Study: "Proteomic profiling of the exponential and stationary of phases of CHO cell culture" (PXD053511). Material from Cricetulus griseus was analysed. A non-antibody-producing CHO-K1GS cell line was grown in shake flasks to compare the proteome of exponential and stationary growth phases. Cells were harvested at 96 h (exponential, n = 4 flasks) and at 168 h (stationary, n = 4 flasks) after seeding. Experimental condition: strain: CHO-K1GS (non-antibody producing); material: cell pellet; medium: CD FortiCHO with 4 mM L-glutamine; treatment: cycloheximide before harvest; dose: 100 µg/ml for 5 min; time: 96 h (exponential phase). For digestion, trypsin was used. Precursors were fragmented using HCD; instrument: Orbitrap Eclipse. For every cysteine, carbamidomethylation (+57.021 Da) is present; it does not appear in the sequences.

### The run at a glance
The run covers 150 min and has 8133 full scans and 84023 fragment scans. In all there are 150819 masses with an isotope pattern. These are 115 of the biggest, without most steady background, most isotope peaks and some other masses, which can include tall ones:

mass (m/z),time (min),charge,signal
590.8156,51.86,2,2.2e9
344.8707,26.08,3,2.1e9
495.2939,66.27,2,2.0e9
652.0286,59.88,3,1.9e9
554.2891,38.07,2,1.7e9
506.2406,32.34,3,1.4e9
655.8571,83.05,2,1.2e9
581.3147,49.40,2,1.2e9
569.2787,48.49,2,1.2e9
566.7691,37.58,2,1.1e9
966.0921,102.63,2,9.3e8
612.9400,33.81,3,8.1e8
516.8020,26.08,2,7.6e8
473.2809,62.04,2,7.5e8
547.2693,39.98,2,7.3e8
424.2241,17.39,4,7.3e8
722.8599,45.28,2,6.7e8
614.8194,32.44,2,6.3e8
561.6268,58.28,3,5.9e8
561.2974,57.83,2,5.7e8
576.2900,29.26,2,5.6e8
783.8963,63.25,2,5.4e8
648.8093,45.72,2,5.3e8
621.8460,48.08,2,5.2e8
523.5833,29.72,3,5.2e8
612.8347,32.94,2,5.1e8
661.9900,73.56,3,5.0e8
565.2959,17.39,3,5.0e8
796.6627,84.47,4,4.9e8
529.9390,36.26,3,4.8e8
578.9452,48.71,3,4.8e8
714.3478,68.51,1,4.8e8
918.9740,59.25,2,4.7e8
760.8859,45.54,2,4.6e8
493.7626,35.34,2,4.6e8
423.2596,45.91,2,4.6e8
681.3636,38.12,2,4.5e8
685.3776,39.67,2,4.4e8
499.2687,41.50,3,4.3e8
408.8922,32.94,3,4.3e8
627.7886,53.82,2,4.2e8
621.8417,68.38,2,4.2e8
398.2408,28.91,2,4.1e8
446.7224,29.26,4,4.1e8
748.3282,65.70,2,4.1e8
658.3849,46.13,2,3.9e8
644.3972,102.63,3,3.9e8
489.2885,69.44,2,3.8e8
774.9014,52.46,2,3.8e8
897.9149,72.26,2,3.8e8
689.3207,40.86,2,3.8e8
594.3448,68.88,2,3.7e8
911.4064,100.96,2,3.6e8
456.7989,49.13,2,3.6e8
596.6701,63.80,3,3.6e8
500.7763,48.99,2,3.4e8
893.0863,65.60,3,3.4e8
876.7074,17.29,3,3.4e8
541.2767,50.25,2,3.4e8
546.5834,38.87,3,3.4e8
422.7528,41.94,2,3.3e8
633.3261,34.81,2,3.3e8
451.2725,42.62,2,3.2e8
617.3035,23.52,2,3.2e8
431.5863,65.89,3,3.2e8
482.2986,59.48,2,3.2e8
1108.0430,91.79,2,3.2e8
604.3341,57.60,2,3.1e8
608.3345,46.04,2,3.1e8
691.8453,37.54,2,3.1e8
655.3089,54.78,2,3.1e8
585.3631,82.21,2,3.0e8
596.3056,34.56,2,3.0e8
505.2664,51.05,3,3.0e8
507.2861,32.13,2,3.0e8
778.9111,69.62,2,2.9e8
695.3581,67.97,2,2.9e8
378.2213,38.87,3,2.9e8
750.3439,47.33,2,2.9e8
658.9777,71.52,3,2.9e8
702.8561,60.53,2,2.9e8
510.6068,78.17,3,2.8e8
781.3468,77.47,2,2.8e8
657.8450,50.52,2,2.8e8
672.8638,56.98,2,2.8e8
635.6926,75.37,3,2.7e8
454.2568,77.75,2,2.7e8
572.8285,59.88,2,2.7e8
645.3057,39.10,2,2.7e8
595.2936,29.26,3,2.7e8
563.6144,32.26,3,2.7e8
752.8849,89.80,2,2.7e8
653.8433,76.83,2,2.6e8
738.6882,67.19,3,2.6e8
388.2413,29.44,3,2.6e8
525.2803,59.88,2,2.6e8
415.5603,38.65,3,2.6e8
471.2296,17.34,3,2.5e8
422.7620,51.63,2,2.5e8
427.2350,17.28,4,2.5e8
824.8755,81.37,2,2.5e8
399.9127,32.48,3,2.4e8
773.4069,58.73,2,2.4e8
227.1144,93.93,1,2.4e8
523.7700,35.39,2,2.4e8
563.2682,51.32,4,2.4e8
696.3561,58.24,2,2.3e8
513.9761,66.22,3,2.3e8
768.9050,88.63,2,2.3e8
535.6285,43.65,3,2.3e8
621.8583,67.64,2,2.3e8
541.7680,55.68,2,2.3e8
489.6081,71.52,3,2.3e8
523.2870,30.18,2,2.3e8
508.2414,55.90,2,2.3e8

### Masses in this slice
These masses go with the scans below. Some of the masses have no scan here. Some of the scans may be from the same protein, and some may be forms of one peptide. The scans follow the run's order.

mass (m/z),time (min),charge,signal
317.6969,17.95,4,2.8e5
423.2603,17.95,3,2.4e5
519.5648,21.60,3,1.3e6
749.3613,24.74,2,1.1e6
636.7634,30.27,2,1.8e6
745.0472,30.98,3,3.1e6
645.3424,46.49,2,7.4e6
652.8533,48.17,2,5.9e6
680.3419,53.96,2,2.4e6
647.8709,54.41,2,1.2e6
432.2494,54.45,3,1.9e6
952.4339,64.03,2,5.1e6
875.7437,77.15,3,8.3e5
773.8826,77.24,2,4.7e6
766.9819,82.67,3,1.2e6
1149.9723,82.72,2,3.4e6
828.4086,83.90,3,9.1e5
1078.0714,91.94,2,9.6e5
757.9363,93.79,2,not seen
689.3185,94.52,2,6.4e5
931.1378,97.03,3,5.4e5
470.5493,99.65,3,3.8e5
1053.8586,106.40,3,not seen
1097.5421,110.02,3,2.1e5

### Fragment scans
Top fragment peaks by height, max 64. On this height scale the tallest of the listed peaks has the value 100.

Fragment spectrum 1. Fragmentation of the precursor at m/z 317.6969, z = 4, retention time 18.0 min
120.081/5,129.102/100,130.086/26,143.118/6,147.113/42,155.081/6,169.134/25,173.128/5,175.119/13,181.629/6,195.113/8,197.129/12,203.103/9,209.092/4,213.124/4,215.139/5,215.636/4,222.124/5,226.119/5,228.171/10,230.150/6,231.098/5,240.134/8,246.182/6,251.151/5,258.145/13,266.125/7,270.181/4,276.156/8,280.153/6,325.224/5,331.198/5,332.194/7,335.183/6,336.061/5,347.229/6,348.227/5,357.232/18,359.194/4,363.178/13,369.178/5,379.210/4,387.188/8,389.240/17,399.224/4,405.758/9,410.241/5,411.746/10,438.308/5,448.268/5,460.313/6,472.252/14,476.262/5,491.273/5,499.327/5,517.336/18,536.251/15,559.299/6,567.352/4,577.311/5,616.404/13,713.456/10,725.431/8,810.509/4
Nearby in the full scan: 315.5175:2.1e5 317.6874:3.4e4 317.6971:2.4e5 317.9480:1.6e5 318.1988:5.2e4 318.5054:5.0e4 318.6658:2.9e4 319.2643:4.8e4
Explained peaks: 147.113 is y1 +K; 276.156 is y2 +E; 389.240 is y3 +L; 517.336 is y4 +K; 616.404 is y5 +V; 713.456 is y6 +P; 357.232 is y6(2+); 810.509 is y7 +P; 405.758 is y7(2+); 228.171 is b2 +VK; 129.102 is y1-H2O; 130.086 is y1-NH3; 258.145 is y2-H2O; 499.327 is y4-H2O; 348.227 is y6-H2O(2+); 325.224 is int(PVK); 359.194 is int(KTE); 438.308 is int(PVKL); 567.352 is int(PVKLE)
Ranked matches:
#1 VKTEPPVKLEK [secure, 99%]

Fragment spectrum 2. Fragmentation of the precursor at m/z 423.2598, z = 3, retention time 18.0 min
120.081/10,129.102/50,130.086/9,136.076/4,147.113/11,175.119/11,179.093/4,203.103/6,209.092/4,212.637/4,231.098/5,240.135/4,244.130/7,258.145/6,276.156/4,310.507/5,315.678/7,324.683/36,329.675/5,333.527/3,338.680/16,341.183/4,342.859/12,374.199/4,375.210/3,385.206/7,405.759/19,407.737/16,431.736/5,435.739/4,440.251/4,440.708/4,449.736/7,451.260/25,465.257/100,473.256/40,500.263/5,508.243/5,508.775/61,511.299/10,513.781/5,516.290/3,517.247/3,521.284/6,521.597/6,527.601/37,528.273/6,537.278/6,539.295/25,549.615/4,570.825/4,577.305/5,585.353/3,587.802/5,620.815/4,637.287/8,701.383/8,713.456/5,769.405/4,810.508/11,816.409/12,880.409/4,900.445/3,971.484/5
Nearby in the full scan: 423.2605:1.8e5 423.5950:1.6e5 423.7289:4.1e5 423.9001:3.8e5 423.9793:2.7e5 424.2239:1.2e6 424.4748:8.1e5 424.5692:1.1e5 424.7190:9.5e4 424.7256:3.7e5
Same neutral mass as scan 1, in a different charge state and at about the same time. Shared peaks include scan 1's y1, y2, y6, y7 and y7(2+).
Explained peaks: 147.113 is y1 +K; 276.156 is y2 +E; 713.456 is y6; 810.508 is y7 +P; 405.759 is y7(2+); 129.102 is y1-H2O; 130.086 is y1-NH3; 258.145 is y2-H2O; 440.251 is b4-H2O
Ranked matches:
#1 VKTEPPVKLEK [probable, 90%]

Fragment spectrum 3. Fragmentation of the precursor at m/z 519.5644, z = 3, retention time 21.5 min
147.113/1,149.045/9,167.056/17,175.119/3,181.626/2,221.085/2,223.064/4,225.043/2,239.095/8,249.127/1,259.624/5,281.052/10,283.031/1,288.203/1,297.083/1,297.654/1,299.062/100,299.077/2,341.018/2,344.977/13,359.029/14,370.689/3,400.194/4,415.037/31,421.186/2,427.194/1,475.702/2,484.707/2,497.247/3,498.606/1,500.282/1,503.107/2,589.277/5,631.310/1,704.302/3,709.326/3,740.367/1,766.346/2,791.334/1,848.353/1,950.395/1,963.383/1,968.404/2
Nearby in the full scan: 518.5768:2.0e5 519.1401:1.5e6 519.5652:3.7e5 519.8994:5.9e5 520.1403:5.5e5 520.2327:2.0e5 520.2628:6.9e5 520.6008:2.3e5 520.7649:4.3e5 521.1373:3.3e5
Explained peaks: 175.119 is y1 +R; 421.186 is y3 +MD; 259.624 is y4(2+) +P; 589.277 is y5 +A; 704.302 is y6 +D; 791.334 is y7 +S; 848.353 is y8 +G; 963.383 is y9 +D; 400.194 is b4; 497.247 is b5 +P; 249.127 is b5(2+); 297.654 is b6(2+) +P; 709.326 is b7 +D; 766.346 is b8 +G; 427.194 is b9(2+) +S; 968.404 is b10 +D; 484.707 is b10(2+); 950.395 is b10-H2O; 475.702 is b10-H2O(2+)
Ranked matches:
#1 GARDPPDGSDAPMDR [secure, 99%]

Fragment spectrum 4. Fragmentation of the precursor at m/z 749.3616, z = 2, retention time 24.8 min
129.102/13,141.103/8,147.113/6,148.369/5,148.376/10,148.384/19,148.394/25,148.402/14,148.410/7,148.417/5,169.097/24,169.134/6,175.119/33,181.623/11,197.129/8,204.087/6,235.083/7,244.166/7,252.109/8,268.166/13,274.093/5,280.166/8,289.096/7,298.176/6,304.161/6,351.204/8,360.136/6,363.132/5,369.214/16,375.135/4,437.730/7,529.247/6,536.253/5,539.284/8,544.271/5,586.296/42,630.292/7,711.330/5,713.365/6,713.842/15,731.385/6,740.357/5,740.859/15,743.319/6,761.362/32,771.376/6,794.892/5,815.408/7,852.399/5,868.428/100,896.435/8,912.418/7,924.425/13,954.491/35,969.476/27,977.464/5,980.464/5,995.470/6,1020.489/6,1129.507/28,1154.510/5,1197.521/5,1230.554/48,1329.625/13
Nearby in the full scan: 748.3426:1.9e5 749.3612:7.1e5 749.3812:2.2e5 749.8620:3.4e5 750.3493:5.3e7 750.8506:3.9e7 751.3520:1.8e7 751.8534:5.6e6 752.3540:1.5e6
Explained peaks: 175.119 is y1 +R; 304.161 is y2 +E; 586.296 is y5 +PGQ; 771.376 is y7 +GQ; 868.428 is y8 +P; 969.476 is y9 +T; 1129.507 is y10 +C; 1230.554 is y11 +T; 1329.625 is y12 +V; 713.842 is y13(2+) +P; 169.097 is b2 +AP; 268.166 is b3 +V; 369.214 is b4 +T; 529.247 is b5 +C; 630.292 is b6 +T; 912.418 is b9 +PGQ; 351.204 is b4-H2O; 141.103 is a2; 740.357 is prec-H2O(2+); 169.134 is int(PV-CO); 197.129 is int(PV); 280.166 is int(PVT-H2O); 298.176 is int(PVT); 363.132 is int(TCT)
Ranked matches:
#1 APVTCTPGQPGQER [secure, 99%]

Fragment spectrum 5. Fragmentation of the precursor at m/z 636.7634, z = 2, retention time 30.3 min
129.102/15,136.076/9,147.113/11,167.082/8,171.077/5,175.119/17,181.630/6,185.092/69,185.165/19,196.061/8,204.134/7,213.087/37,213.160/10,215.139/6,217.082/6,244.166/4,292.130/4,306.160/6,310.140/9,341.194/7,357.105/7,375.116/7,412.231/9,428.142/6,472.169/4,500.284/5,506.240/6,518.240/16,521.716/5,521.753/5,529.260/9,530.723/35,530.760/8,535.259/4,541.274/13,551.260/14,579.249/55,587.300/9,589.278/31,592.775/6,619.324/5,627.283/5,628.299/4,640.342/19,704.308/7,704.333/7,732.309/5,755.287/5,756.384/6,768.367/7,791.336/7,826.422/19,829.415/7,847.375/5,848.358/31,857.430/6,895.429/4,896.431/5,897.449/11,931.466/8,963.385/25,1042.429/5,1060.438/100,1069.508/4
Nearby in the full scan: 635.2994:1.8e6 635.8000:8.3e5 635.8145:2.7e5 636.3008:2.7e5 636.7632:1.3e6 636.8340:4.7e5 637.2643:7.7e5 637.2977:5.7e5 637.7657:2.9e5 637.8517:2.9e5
Against scan 3, the neutral mass is about 284.16 Da lighter. Shared peaks include that scan's y1, y5, y6, y7, y8 and y9. Shifted by that mass: scan 3's b5 to 213.087 (b2 here).
Explained peaks: 175.119 is y1 +R; 518.240 is y4 +PMD; 589.278 is y5 +A; 704.308 is y6 +D; 791.336 is y7 +S; 848.358 is y8 +G; 963.385 is y9 +D; 1060.438 is y10 +P; 530.723 is y10(2+); 579.249 is y11(2+) +P; 213.087 is b2 +DP; 310.140 is b3 +P; 755.287 is b8; 1042.429 is y10-H2O; 521.716 is y10-H2O(2+); 292.130 is b3-H2O; 185.092 is a2; 375.116 is int(DGSD); 472.169 is int(PDGSD)
Ranked matches:
#1 DPPDGSDAPMDR [secure, 99%]
Likely also present: TDAETHLAEMR (2+), giving 217.082 is b2; 306.160 is y2; 506.240 is y4; 619.324 is y5; 756.384 is y6; 857.430 is y7

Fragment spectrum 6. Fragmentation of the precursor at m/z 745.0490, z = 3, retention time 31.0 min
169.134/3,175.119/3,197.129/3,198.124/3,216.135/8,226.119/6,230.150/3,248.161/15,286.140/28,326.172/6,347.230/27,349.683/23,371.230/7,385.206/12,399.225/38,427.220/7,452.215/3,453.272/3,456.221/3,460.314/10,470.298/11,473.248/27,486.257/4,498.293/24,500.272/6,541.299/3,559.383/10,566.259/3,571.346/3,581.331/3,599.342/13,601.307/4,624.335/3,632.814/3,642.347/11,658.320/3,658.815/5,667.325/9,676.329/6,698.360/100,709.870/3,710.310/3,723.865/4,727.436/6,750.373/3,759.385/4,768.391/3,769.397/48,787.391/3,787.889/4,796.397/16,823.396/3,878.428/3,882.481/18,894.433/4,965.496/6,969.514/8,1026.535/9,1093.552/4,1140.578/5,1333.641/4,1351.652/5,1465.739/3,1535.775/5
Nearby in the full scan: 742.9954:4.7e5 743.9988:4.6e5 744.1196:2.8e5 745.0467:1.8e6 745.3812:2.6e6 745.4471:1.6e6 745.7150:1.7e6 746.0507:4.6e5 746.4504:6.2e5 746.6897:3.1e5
Explained peaks: 175.119 is y1 +R; 473.248 is y4 +PNS; 601.307 is y5 +Q; 698.360 is y6 +P; 349.683 is y6(2+); 769.397 is y7 +A; 385.206 is y7(2+); 882.481 is y8 +I; 969.514 is y9 +S; 1026.535 is y10 +G; 1140.578 is y11 +N; 796.397 is y15(2+); 216.135 is b2 +SK; 541.299 is b5 +PVE; 642.347 is b6 +T; 965.496 is b9 +PPE; 1093.552 is b10 +Q; 632.814 is b12(2+) +NG; 1351.652 is b13 +S; 676.329 is b13(2+); 1535.775 is b15 +IA; 768.391 is b15(2+); 456.221 is y4-NH3; 787.391 is y15-H2O(2+); 787.889 is y15-NH3(2+); 198.124 is b2-H2O; 624.335 is b6-H2O; 1333.641 is b13-H2O; 667.325 is b13-H2O(2+); 723.865 is b14-H2O(2+); 759.385 is b15-H2O(2+); 169.134 is int(PV-CO); 197.129 is int(PV); 226.119 is int(PQ); 326.172 is int(PVE); 427.220 is int(PVET); 452.215 is int(PPEQ); 566.259 is int(PPEQN)
Ranked matches:
#1 SKPVETPPEQNGSIAPQPNSR [secure, 99%]

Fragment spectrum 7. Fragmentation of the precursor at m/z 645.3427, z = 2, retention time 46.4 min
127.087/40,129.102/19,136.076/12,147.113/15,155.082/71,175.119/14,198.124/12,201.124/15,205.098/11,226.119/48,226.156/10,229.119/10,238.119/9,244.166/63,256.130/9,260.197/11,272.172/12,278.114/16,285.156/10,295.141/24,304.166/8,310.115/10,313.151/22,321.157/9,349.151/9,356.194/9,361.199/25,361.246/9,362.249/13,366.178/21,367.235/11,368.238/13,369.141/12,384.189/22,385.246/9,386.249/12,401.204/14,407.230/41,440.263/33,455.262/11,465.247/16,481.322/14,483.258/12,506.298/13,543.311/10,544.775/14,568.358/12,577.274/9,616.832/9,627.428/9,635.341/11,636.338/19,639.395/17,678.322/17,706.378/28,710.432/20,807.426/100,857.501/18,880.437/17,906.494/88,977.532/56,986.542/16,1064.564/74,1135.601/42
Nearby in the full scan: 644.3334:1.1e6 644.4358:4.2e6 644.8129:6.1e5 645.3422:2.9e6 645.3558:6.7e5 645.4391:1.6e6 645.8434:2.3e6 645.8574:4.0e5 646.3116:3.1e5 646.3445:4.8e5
Explained peaks: 147.113 is y1 +K; 244.166 is y2 +P; 407.230 is y3 +Y; 506.298 is y4 +V; 635.341 is y5 +E; 706.378 is y6 +A; 807.426 is y7 +T; 906.494 is y8 +V; 977.532 is y9 +A; 1064.564 is y10 +S; 1135.601 is y11 +A; 616.832 is y12(2+) +P; 155.082 is b2 +GP; 226.119 is b3 +A; 313.151 is b4 +S; 384.189 is b5 +A; 483.258 is b6 +V; 129.102 is y1-H2O; 226.156 is y2-H2O; 295.141 is b4-H2O; 366.178 is b5-H2O; 465.247 is b6-H2O; 127.087 is a2; 198.124 is a3; 285.156 is a4; 356.194 is a5; 455.262 is a6; 636.338 is prec-H2O(2+); 201.124 is int(VT); 229.119 is int(EV); 238.119 is int(PAS-H2O); 256.130 is int(PAS); 401.204 is int(VTAE); 136.076 is Y immonium
Ranked matches:
#1 GPASAVTAEVYPK [secure, 99%]

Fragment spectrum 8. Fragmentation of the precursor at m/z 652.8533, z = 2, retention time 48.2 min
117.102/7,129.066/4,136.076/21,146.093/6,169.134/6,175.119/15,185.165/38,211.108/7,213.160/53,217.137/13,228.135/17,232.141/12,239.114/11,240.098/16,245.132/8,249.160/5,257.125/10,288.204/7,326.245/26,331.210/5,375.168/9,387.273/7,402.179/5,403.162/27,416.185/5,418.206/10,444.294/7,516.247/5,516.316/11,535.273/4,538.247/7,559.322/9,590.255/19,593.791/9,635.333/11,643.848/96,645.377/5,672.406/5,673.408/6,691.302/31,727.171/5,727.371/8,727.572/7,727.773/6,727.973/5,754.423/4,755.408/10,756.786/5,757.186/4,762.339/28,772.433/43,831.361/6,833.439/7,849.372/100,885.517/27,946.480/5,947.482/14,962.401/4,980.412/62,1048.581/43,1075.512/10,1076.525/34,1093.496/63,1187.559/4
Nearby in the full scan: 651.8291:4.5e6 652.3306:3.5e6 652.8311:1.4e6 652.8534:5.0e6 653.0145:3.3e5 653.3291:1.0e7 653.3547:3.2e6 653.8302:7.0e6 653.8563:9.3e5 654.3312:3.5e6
Explained peaks: 175.119 is y1 +R; 288.204 is y2 +L; 387.273 is y3 +V; 516.316 is y4 +E; 772.433 is y6 +QQ; 885.517 is y7 +L; 1048.581 is y8 +Y; 257.125 is b2 +QQ; 754.423 is y6-H2O; 755.408 is y6-NH3; 239.114 is b2-H2O; 240.098 is b2-NH3; 402.179 is b3-H2O; 403.162 is b3-NH3; 516.247 is b4-NH3; 643.848 is prec-H2O(2+); 136.076 is Y immonium
Ranked matches:
#1 QQYLQQEVLR [secure, 99%]
Likely also present: VQENCIDLVGR (2+), giving 228.135 is b2; 232.141 is y2; 331.210 is y3; 444.294 is y4; 559.322 is y5; 672.406 is y6; 946.480 is y8

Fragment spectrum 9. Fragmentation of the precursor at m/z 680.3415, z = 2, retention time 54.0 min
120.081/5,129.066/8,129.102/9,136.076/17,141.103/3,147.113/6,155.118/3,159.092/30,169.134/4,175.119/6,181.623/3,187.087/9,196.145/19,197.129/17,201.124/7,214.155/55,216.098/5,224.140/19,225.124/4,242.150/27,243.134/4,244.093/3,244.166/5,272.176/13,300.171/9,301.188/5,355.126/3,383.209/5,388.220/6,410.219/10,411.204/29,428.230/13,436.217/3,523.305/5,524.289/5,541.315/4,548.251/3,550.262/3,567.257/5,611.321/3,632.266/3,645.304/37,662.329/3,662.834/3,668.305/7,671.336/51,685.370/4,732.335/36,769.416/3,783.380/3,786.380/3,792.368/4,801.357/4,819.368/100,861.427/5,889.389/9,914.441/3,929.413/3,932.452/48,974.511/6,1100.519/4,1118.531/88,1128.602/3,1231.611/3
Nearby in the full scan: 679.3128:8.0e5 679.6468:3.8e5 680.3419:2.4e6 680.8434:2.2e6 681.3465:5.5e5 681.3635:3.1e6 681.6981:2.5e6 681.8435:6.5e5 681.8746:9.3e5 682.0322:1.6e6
Explained peaks: 147.113 is y1 +K; 244.166 is y2 +P; 301.188 is y3 +G; 388.220 is y4 +S; 548.251 is y5 +C; 645.304 is y6 +P; 732.335 is y7 +S; 819.368 is y8 +S; 932.452 is y9 +L; 1118.531 is y10 +W; 1231.611 is y11 +I; 242.150 is b2 +QI; 428.230 is b3 +W; 541.315 is b4 +L; 129.102 is y1-H2O; 801.357 is y8-H2O; 914.441 is y9-H2O; 1100.519 is y10-H2O; 224.140 is b2-H2O; 225.124 is b2-NH3; 410.219 is b3-H2O; 411.204 is b3-NH3; 523.305 is b4-H2O; 524.289 is b4-NH3; 611.321 is b5-NH3; 214.155 is a2; 671.336 is prec-H2O(2+); 201.124 is int(LS); 272.176 is int(IW-CO); 300.171 is int(IW); 159.092 is W immonium
Ranked matches:
#1 QIWLSSPCSGPK [secure, 99%]
Likely also present: GGHMDDGGYSMNFTMSSSR (3+), giving 175.119 is y1; 436.217 is y4; 567.257 is y5; 668.305 is y6; 929.413 is y8

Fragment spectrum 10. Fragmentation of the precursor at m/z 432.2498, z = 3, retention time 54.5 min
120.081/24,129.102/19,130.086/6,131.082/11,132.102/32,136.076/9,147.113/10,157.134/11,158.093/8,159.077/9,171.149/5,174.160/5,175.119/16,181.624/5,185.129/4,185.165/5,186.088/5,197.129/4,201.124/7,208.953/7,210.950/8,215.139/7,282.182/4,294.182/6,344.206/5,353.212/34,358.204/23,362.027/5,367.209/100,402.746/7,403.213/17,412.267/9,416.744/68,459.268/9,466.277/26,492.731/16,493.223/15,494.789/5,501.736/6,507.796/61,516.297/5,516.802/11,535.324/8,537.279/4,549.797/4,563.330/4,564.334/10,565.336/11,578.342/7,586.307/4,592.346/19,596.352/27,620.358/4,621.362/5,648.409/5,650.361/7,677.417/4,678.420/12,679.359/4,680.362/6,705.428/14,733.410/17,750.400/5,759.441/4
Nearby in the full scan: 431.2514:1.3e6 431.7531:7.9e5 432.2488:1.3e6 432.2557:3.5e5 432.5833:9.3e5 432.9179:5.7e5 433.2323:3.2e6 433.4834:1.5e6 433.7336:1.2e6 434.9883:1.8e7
Explained peaks: 132.102 is y1 +L; 412.267 is b4; 596.352 is b6 +PS; 733.410 is b7 +H; 367.209 is b7(2+); 416.744 is b8(2+) +V; 466.277 is b9(2+) +V; 516.802 is b10(2+) +T; 578.342 is b6-H2O; 358.204 is b7-H2O(2+); 507.796 is b10-H2O(2+); 157.134 is int(AL-CO); 185.129 is int(AL); 201.124 is int(VT); 282.182 is int(ALP)
Ranked matches:
#1 RAALPSHVVTML [secure, 99%]

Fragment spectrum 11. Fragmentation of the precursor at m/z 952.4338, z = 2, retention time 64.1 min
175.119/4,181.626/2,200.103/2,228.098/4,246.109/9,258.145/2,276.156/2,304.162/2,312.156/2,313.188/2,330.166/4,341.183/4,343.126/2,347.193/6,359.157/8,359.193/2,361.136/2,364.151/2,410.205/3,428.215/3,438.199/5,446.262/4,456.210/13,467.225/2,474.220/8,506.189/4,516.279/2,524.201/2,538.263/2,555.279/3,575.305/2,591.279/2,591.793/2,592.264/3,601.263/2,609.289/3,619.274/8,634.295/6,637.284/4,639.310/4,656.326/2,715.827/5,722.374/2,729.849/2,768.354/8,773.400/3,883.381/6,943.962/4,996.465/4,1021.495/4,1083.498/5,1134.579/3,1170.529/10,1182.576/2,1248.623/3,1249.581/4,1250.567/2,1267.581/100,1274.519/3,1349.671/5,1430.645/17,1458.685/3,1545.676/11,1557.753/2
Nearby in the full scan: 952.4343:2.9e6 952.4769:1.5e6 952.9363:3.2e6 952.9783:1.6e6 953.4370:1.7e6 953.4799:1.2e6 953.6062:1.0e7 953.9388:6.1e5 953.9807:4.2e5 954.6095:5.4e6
Explained peaks: 175.119 is y1 +R; 304.162 is y2 +E; 467.225 is y3 +Y; 538.263 is y4 +A; 639.310 is y5 +T; 768.354 is y6 +E; 883.381 is y7 +D; 996.465 is y8 +L; 1083.498 is y9 +S; 1170.529 is y10 +S; 1267.581 is y11 +P; 634.295 is y11(2+); 1430.645 is y12 +Y; 715.827 is y12(2+); 1545.676 is y13 +D; 246.109 is b3 +SGT; 359.193 is b4 +L; 474.220 is b5 +D; 637.284 is b6 +Y; 1021.495 is b10; 1249.581 is y11-H2O; 1250.567 is y11-NH3; 228.098 is b3-H2O; 341.183 is b4-H2O; 456.210 is b5-H2O; 619.274 is b6-H2O; 609.289 is a6; 312.156 is int(TLD-H2O); 330.166 is int(TLD); 364.151 is int(AYE)
Ranked matches:
#1 SGTLDYPSSLDETAYER [secure, 99%]

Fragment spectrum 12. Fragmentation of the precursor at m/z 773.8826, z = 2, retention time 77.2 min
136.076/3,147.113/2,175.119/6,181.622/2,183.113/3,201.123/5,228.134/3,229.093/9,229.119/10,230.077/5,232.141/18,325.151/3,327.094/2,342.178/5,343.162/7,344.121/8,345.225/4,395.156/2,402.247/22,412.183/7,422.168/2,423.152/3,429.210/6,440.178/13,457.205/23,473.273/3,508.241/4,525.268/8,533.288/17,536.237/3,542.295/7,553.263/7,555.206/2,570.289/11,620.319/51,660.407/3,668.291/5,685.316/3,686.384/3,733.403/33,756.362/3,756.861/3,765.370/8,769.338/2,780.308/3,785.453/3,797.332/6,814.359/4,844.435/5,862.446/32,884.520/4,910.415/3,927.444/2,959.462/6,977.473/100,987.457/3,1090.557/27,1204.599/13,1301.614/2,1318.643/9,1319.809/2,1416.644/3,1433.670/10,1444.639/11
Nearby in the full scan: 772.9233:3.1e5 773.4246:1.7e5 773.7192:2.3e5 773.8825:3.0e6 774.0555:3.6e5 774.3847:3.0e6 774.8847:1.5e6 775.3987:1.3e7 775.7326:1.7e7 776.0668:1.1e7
Explained peaks: 175.119 is y1 +R; 232.141 is y2 +G; 345.225 is y3 +L; 402.247 is y4 +G; 533.288 is y5 +M; 620.319 is y6 +S; 733.403 is y7 +L; 862.446 is y8 +E; 977.473 is y9 +D; 1090.557 is y10 +L; 1204.599 is y11 +N; 1318.643 is y12 +N; 1433.670 is y13 +D; 229.119 is b2 +ID; 343.162 is b3 +N; 457.205 is b4 +N; 570.289 is b5 +L; 685.316 is b6 +D; 814.359 is b7 +E; 927.444 is b8 +L; 844.435 is y8-H2O; 959.462 is y9-H2O; 1301.614 is y12-NH3; 1416.644 is y13-NH3; 325.151 is b3-H2O; 440.178 is b4-NH3; 553.263 is b5-NH3; 668.291 is b6-NH3; 797.332 is b7-NH3; 910.415 is b8-NH3; 201.123 is a2; 429.210 is a4; 542.295 is a5; 765.370 is prec-NH3(2+); 228.134 is int(NL); 229.093 is int(NN); 230.077 is int(DN); 342.178 is int(NNL); 344.121 is int(DNN)
Ranked matches:
#1 IDNNLDELSMGLGR [secure, 99%]

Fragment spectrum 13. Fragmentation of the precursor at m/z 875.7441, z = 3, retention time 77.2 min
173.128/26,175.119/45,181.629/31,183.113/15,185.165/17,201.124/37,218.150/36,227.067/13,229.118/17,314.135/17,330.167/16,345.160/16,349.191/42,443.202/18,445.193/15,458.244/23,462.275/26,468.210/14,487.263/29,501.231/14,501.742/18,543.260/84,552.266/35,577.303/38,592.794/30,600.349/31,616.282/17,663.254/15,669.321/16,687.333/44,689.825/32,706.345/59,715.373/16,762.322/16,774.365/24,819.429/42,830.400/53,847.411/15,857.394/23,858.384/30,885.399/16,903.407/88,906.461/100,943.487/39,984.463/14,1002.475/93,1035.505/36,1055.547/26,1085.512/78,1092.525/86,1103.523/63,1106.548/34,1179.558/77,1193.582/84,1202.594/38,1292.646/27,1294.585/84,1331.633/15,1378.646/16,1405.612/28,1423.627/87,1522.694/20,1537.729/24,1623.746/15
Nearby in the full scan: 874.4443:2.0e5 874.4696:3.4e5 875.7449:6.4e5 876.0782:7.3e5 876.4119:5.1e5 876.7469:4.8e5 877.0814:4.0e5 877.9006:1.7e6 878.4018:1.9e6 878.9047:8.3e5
Explained peaks: 218.150 is y2 +AK; 349.191 is y3 +M; 462.275 is y4 +L; 577.303 is y5 +D; 706.345 is y6 +E; 819.429 is y7 +L; 906.461 is y8 +S; 1035.505 is y9 +E; 1092.525 is y10 +G; 1179.558 is y11 +S; 1294.585 is y12 +D; 1423.627 is y13 +E; 1522.694 is y14 +V; 1623.746 is y15 +T; 501.231 is b4; 687.333 is b6 +SV; 774.365 is b7 +S; 903.407 is b8 +E; 1002.475 is b9 +V; 501.742 is b9(2+); 1103.523 is b10 +T; 552.266 is b10(2+); 1202.594 is b11 +V; 1331.633 is b12 +E; 201.124 is y2-NH3; 345.160 is y6-NH3(2+); 1405.612 is y13-H2O; 669.321 is b6-H2O; 885.399 is b8-H2O; 443.202 is b8-H2O(2+); 984.463 is b9-H2O; 1085.512 is b10-H2O; 543.260 is b10-H2O(2+); 592.794 is b11-H2O(2+); 229.118 is int(EV); 330.167 is int(EVT); 445.193 is int(TVED)
Ranked matches:
#1 KQEDSVSEVTVEDSGESLEDLMAK [secure, 99%]

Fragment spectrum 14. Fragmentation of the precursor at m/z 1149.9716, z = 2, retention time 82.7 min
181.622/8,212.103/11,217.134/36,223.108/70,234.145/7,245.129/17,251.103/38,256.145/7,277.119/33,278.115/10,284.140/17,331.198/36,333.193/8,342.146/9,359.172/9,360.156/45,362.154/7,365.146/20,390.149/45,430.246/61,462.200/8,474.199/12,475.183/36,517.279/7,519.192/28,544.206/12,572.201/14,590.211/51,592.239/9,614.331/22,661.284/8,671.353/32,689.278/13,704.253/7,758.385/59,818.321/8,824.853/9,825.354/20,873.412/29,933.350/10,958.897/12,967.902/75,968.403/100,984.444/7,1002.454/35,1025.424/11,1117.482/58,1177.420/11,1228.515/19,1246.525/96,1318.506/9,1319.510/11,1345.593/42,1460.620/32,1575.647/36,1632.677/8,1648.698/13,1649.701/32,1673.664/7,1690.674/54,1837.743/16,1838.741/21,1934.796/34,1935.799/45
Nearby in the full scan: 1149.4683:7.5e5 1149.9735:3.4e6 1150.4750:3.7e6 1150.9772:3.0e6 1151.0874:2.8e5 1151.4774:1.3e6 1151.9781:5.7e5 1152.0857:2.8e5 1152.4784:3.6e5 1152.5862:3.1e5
Explained peaks: 333.193 is y2 +WK; 430.246 is y3 +P; 517.279 is y4 +S; 614.331 is y5 +P; 671.353 is y6 +G; 758.385 is y7 +S; 873.412 is y8 +D; 1002.454 is y9 +E; 1117.482 is y10 +D; 1246.525 is y11 +E; 1345.593 is y12 +V; 1460.620 is y13 +D; 1575.647 is y14 +D; 1690.674 is y15 +D; 1837.743 is y16 +F; 1934.796 is y17 +P; 967.902 is y17(2+); 251.103 is b2 +SY; 365.146 is b3 +N; 462.200 is b4 +P; 984.444 is y9-H2O; 1228.515 is y11-H2O; 958.897 is y17-H2O(2+); 592.239 is b5-NH3; 223.108 is a2; 212.103 is int(NP); 217.134 is int(PF-CO); 245.129 is int(PF); 256.145 is int(PW-CO); 278.115 is int(YN); 284.140 is int(PW); 359.172 is int(NPF); 360.156 is int(PFD); 474.199 is int(NPFD); 475.183 is int(PFDD); 590.211 is int(PFDDD); 689.278 is int(PFDDDV); 968.403 is y17(2+) 13C; 1838.741 is y16 13C; 1935.799 is y17 13C
Ranked matches:
#1 SYNPFDDDVEDEDSGPSPWK [secure, 99%]

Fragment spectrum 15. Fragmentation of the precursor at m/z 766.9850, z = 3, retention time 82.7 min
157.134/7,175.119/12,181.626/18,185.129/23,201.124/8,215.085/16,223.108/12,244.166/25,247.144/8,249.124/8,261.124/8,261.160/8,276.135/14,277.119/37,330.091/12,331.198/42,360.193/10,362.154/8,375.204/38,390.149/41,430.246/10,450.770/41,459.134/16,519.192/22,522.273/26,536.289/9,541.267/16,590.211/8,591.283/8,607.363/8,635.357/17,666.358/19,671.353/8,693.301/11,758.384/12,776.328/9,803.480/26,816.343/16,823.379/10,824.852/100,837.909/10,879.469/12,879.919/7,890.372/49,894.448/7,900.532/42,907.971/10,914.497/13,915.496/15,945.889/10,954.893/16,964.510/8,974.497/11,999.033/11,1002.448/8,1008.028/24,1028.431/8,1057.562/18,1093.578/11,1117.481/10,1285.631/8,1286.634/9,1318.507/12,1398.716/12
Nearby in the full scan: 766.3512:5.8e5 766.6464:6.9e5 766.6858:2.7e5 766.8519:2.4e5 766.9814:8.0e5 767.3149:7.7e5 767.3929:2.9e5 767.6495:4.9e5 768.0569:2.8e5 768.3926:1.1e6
The same neutral mass as scan 14, at another charge and at about the same time. Shared peaks include that scan's y3, y6, y7, y9 and y10.
Explained peaks: 430.246 is y3 +PWK; 671.353 is y6 +GPS; 758.384 is y7 +S; 1002.448 is y9 +ED; 1117.481 is y10 +D; 223.108 is a2
Ranked matches:
#1 SYNPFDDDVEDEDSGPSPWK [probable, 90%]

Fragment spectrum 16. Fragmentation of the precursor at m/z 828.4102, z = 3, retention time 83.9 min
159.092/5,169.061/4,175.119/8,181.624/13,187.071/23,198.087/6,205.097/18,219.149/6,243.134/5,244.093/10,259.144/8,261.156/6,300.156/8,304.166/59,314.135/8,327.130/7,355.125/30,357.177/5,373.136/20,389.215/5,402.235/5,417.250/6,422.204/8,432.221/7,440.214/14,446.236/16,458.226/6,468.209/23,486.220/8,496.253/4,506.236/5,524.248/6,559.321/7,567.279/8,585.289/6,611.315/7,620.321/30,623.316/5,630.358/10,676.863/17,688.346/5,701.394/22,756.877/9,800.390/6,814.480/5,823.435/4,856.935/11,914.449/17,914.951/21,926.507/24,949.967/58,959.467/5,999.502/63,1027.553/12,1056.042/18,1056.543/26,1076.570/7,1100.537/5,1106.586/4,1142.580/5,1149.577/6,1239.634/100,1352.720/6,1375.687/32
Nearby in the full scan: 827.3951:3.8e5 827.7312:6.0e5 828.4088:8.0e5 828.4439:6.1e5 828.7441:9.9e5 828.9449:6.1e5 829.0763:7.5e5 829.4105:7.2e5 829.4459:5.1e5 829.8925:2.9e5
Explained peaks: 261.156 is y3 +GGK; 389.215 is y5 +GA; 446.236 is y6 +G; 559.321 is y7 +L; 630.358 is y8 +A; 701.394 is y9 +A; 814.480 is y10 +I; 1106.586 is y12 +EY; 611.315 is y13(2+) +D; 1375.687 is y15 +PG; 688.346 is y15(2+); 756.877 is y16(2+) +H; 800.390 is y17(2+) +S; 856.935 is y18(2+) +L; 914.449 is y19(2+) +D; 949.967 is y20(2+) +A; 999.502 is y21(2+) +V; 1056.042 is y22(2+) +I; 187.071 is b2 +EG; 244.093 is b3 +G; 373.136 is b4 +E; 486.220 is b5 +I; 585.289 is b6 +V; 169.061 is b2-H2O; 355.125 is b4-H2O; 468.209 is b5-H2O; 567.279 is b6-H2O; 458.226 is a5; 243.134 is int(EI); 300.156 is int(GEI); 357.177 is int(GGEI); 914.951 is y19(2+) 13C; 1056.543 is y22(2+) 13C
Ranked matches:
#1 EGGEIVADLSHPGDEYIAALGGAGGK [secure, 99%]
Likely also present: GFVLPDTPQGLVGEAR (2+), giving 175.119 is y1; 205.097 is b2; 304.166 is b3; 417.250 is b4; 432.221 is y4; 926.507 is y9; 1027.553 is y10; 1142.580 is y11; 1239.634 is y12; 1352.720 is y13

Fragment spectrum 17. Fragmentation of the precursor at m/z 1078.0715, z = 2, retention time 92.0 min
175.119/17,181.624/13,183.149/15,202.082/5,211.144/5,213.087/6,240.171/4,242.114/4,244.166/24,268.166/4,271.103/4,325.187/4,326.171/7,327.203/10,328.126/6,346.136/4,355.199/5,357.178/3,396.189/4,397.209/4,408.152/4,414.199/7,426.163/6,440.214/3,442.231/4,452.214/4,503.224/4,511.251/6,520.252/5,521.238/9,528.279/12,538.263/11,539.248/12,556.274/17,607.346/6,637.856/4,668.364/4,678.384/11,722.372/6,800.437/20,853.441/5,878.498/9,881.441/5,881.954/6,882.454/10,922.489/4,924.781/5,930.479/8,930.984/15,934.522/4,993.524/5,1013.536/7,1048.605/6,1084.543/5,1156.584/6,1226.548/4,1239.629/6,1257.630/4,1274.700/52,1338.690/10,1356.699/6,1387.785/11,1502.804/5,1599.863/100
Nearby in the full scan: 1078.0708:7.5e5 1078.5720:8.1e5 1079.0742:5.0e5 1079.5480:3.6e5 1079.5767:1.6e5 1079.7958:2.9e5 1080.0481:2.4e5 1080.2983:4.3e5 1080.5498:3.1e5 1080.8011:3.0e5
Explained peaks: 244.166 is y2 +PK; 607.346 is y5 +YTV; 678.384 is y6 +A; 878.498 is y8 +TV; 1048.605 is y10 +GI; 1274.700 is y12 +PE; 637.856 is y12(2+); 1387.785 is y13 +L; 1502.804 is y14 +D; 1599.863 is y15 +P; 800.437 is y15(2+); 202.082 is b2 +NS; 346.136 is b4 +SG; 556.274 is b6 +PI; 881.441 is b9 +PDL; 271.103 is b3-H2O; 328.126 is b4-H2O; 426.163 is b5-NH3; 538.263 is b6-H2O; 539.248 is b6-NH3; 528.279 is a6; 853.441 is a9; 183.149 is int(PI-CO); 211.144 is int(PI); 213.087 is int(PD); 242.114 is int(SGP); 268.166 is int(GPI); 326.171 is int(IPD); 355.199 is int(SGPI); 397.209 is int(LPEG)
Ranked matches:
#1 NSSGPIPDLPEGITVAYTVPK [secure, 99%]

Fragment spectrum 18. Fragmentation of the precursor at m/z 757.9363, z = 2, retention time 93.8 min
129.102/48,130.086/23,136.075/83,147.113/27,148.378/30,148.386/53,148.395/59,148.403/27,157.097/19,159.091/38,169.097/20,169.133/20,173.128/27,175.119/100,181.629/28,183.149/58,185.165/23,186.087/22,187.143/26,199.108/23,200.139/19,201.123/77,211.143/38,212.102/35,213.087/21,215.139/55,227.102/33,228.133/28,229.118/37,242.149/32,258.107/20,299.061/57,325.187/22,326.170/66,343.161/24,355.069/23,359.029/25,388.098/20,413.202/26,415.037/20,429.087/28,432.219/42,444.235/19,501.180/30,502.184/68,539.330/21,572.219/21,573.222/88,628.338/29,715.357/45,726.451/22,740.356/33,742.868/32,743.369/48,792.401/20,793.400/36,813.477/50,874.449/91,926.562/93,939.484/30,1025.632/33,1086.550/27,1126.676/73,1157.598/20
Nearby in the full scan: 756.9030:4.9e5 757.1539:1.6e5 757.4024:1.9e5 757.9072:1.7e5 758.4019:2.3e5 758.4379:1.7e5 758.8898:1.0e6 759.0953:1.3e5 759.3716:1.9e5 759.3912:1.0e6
Explained peaks: 175.119 is y1 +R; 726.451 is y6; 813.477 is y7 +S; 926.562 is y8 +I; 1025.632 is y9 +V; 1126.676 is y10 +T
Ranked matches:
#1 MGTVTVISPLELVR [probable, 90%]

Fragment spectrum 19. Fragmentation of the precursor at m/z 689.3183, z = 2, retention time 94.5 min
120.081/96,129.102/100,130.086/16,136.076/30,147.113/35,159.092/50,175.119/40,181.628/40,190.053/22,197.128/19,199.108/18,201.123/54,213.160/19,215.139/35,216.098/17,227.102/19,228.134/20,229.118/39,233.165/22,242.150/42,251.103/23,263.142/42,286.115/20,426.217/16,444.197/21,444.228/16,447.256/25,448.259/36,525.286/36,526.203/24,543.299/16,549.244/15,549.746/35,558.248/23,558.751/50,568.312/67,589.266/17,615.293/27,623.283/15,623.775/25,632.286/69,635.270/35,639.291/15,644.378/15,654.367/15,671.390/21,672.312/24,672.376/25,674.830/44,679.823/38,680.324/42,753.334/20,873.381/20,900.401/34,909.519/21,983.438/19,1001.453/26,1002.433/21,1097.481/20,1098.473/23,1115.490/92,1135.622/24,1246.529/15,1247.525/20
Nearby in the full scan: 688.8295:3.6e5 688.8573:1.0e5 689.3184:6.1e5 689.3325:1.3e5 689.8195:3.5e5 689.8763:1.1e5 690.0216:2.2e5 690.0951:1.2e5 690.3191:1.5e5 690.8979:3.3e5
Explained peaks: 263.142 is y2 +ML; 229.118 is b2 +LD; 639.291 is b5 +WSH; 753.334 is b6 +N; 900.401 is b7 +F; 1001.453 is b8 +T; 1115.490 is b9 +N; 558.248 is b9(2+); 1246.529 is b10 +M; 623.775 is b10(2+); 1247.525 is y10-NH3; 983.438 is b8-H2O; 1097.481 is b9-H2O; 1098.473 is b9-NH3; 549.244 is b9-H2O(2+); 201.123 is a2; 526.203 is int(DWSH); 120.081 is F immonium; 159.092 is W immonium
Ranked matches:
#1 LDWSHNFTNML [secure, 99%]

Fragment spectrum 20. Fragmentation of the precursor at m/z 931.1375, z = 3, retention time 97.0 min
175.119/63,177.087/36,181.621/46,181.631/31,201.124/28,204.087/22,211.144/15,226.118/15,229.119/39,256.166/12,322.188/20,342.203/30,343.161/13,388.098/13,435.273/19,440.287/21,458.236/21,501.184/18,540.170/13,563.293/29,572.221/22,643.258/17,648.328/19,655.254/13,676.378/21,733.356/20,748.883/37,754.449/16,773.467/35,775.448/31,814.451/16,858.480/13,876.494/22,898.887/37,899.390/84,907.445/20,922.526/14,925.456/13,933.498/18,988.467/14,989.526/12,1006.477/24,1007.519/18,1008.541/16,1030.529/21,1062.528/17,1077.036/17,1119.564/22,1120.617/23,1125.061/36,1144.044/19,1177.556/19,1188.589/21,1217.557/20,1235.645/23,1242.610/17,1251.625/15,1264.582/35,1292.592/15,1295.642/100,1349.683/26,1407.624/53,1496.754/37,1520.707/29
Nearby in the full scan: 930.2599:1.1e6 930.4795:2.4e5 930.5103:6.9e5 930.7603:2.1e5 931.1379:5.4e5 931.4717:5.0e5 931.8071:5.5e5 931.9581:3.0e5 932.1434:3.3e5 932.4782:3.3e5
Explained peaks: 177.087 is y2 +SA; 733.356 is y7; 1295.642 is y12; 648.328 is y12(2+); 256.166 is b3 +AAL; 676.378 is b7; 775.448 is b8 +V; 876.494 is b9 +T; 1120.617 is b11 +ML; 1235.645 is b12 +D; 1349.683 is b13 +N; 1496.754 is b14 +F; 748.883 is b14(2+); 1251.625 is b23(2+); 858.480 is b9-H2O; 989.526 is b10-H2O; 1242.610 is b23-H2O(2+); 925.456 is prec-NH3(3+); 343.161 is int(LDN); 563.293 is int(PTNLH)
Ranked matches:
#1 AALPSHVVTMLDNFPTNLHPMSQLSA [probable, 90%]

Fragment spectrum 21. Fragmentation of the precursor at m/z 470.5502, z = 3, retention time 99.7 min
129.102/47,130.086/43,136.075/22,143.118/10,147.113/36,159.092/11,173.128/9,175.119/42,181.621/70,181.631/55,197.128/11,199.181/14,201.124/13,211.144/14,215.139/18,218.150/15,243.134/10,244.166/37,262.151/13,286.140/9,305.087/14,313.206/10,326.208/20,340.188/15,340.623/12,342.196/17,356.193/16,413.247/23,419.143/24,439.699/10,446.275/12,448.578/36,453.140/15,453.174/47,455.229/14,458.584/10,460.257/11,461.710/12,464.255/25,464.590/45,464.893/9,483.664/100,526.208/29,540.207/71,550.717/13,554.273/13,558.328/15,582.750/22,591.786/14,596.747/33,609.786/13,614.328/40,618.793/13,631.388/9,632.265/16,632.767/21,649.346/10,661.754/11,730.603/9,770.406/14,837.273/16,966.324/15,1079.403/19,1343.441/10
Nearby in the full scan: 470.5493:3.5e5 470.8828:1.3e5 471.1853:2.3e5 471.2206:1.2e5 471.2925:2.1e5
Explained peaks: nothing assigned
Ranked matches: no peptide assigned

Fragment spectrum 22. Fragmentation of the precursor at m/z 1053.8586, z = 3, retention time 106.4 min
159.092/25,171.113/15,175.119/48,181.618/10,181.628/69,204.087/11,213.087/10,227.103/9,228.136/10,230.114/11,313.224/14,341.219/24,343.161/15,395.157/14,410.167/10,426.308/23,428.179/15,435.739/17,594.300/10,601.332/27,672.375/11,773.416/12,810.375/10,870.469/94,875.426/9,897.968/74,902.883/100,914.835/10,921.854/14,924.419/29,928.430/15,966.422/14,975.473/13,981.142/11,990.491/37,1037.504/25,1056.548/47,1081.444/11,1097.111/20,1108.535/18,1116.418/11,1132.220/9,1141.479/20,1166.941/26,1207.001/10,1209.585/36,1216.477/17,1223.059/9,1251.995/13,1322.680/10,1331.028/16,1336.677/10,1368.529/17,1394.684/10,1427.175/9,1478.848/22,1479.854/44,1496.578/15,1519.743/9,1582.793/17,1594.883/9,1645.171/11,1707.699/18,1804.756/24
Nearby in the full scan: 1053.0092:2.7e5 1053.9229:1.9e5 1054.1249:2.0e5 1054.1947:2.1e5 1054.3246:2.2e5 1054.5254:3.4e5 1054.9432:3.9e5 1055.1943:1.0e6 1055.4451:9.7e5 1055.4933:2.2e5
Explained peaks: 175.119 is y1 +R; 594.300 is y5; 810.375 is y7 +SE; 924.419 is y8 +N; 1037.504 is y9 +L; 1108.535 is y10 +A; 1209.585 is y11 +T; 1322.680 is y12 +I; 343.161 is b3 +LDN; 875.426 is b16-NH3(2+)
Ranked matches:
#1 LDNFPTNLHPMSQLSAAITALNSESNFAR [probable, 90%]

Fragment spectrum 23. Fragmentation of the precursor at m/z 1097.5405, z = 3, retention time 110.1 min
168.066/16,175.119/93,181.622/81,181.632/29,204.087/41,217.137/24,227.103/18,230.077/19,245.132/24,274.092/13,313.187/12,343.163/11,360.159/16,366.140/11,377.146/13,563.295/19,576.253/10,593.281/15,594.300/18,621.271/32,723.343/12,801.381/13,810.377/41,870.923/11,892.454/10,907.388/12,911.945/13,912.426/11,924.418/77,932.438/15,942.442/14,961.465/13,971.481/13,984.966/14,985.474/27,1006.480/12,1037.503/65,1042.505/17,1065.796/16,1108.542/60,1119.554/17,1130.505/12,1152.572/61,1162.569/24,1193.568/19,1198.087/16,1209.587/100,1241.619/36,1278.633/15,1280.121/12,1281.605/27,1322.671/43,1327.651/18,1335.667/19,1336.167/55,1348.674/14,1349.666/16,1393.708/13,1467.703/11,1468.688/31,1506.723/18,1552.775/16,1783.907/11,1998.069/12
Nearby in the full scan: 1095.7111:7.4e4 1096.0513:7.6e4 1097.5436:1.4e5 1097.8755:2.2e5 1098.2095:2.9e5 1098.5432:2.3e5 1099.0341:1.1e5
Compared with scan 22, this peptide measures about 131.05 Da heavier. Shared peaks include scan 22's y1, y5, y7, y8, y9, y10, y11 and y12.
Explained peaks: 175.119 is y1 +R; 594.300 is y5; 723.343 is y6 +E; 810.377 is y7 +S; 924.418 is y8 +N; 1037.503 is y9 +L; 1108.542 is y10 +A; 1209.587 is y11 +T; 1322.671 is y12 +I; 1393.708 is y13 +A; 1335.667 is y25(2+); 245.132 is b2 +ML; 360.159 is b3 +D; 621.271 is b5 +NF; 984.966 is b18(2+); 907.388 is y8-NH3; 1278.633 is y24-NH3(2+); 217.137 is a2; 230.077 is int(DN); 343.163 is int(LDN); 377.146 is int(DNF); 563.295 is int(PTNLH); 985.474 is b18(2+) 13C; 1336.167 is y25(2+) 13C
Ranked matches:
#1 MLDNFPTNLHPMSQLSAAITALNSESNFAR [probable, 90%]

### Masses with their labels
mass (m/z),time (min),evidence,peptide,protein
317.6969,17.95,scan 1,VKTEPPVKLEK,Brms1l
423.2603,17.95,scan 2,VKTEPPVKLEK,Brms1l
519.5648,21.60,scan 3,GARDPPDGSDAPMDR,Snap29
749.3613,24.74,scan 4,APVTCTPGQPGQER,Mtg2
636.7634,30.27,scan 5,DPPDGSDAPMDR,Snap29
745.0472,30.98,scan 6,SKPVETPPEQNGSIAPQPNSR,Snap29
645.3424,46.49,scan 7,GPASAVTAEVYPK,Snap29
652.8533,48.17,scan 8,QQYLQQEVLR,Snap29
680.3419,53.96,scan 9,QIWLSSPCSGPK,Fxn
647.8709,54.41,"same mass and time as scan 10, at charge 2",RAALPSHVVTML,Citrate synthase (A0A9J7F5P3)
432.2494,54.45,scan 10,RAALPSHVVTML,Citrate synthase (A0A9J7F5P3)
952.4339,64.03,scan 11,SGTLDYPSSLDETAYER,Fxn
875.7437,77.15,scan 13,KQEDSVSEVTVEDSGESLEDLMAK,Uba5
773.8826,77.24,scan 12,IDNNLDELSMGLGR,Snap29
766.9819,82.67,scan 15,SYNPFDDDVEDEDSGPSPWK,Snap29
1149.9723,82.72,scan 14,SYNPFDDDVEDEDSGPSPWK,Snap29
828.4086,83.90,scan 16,EGGEIVADLSHPGDEYIAALGGAGGK,Mtg2
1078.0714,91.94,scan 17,NSSGPIPDLPEGITVAYTVPK,Uba5
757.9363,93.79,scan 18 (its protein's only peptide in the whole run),MGTVTVISPLELVR,Slc25a39 (rests on one peptide)
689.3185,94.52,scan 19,LDWSHNFTNML,Citrate synthase (A0A9J7F5P3)
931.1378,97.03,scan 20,AALPSHVVTMLDNFPTNLHPMSQLSA,Citrate synthase (A0A9J7F5P3)
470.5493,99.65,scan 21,unknown,-
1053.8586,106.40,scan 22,LDNFPTNLHPMSQLSAAITALNSESNFAR,Citrate synthase (A0A9J7F5P3)
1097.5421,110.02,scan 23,MLDNFPTNLHPMSQLSAAITALNSESNFAR,Citrate synthase (A0A9J7F5P3)

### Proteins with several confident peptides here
- Scans 3, 5, 6, 7, 8, 12, 14 and 15: 7 peptides of Synaptosomal-associated protein 29 (Snap29, A0A8C2MKB7). These scans cover residues 7-51, 125-145, 179-191 and 202-215 of its 258 residues.
- Scans 4 and 16: 2 peptides of Mitochondrial ribosome-associated GTPase 2 (Mtg2, G3HGW1). These scans cover residues 164-189 and 201-214 of its 406 residues.
- Scans 9 and 11: 2 peptides of Frataxin, mitochondrial (Fxn, A0A061II78). These scans cover residues 80-96 and 152-163 of its 209 residues.
- Scans 10, 19, 20, 22 and 23: 5 peptides of Citrate synthase (Cs, A0A9J7F5P3). These scans cover residues 144-183 and 234-244 of its 466 residues.
- Scans 13 and 17: 2 peptides of Ubiquitin-like modifier-activating enzyme 5 (Uba5, A0A8C2LQ16). These scans cover residues 351-395 of its 399 residues.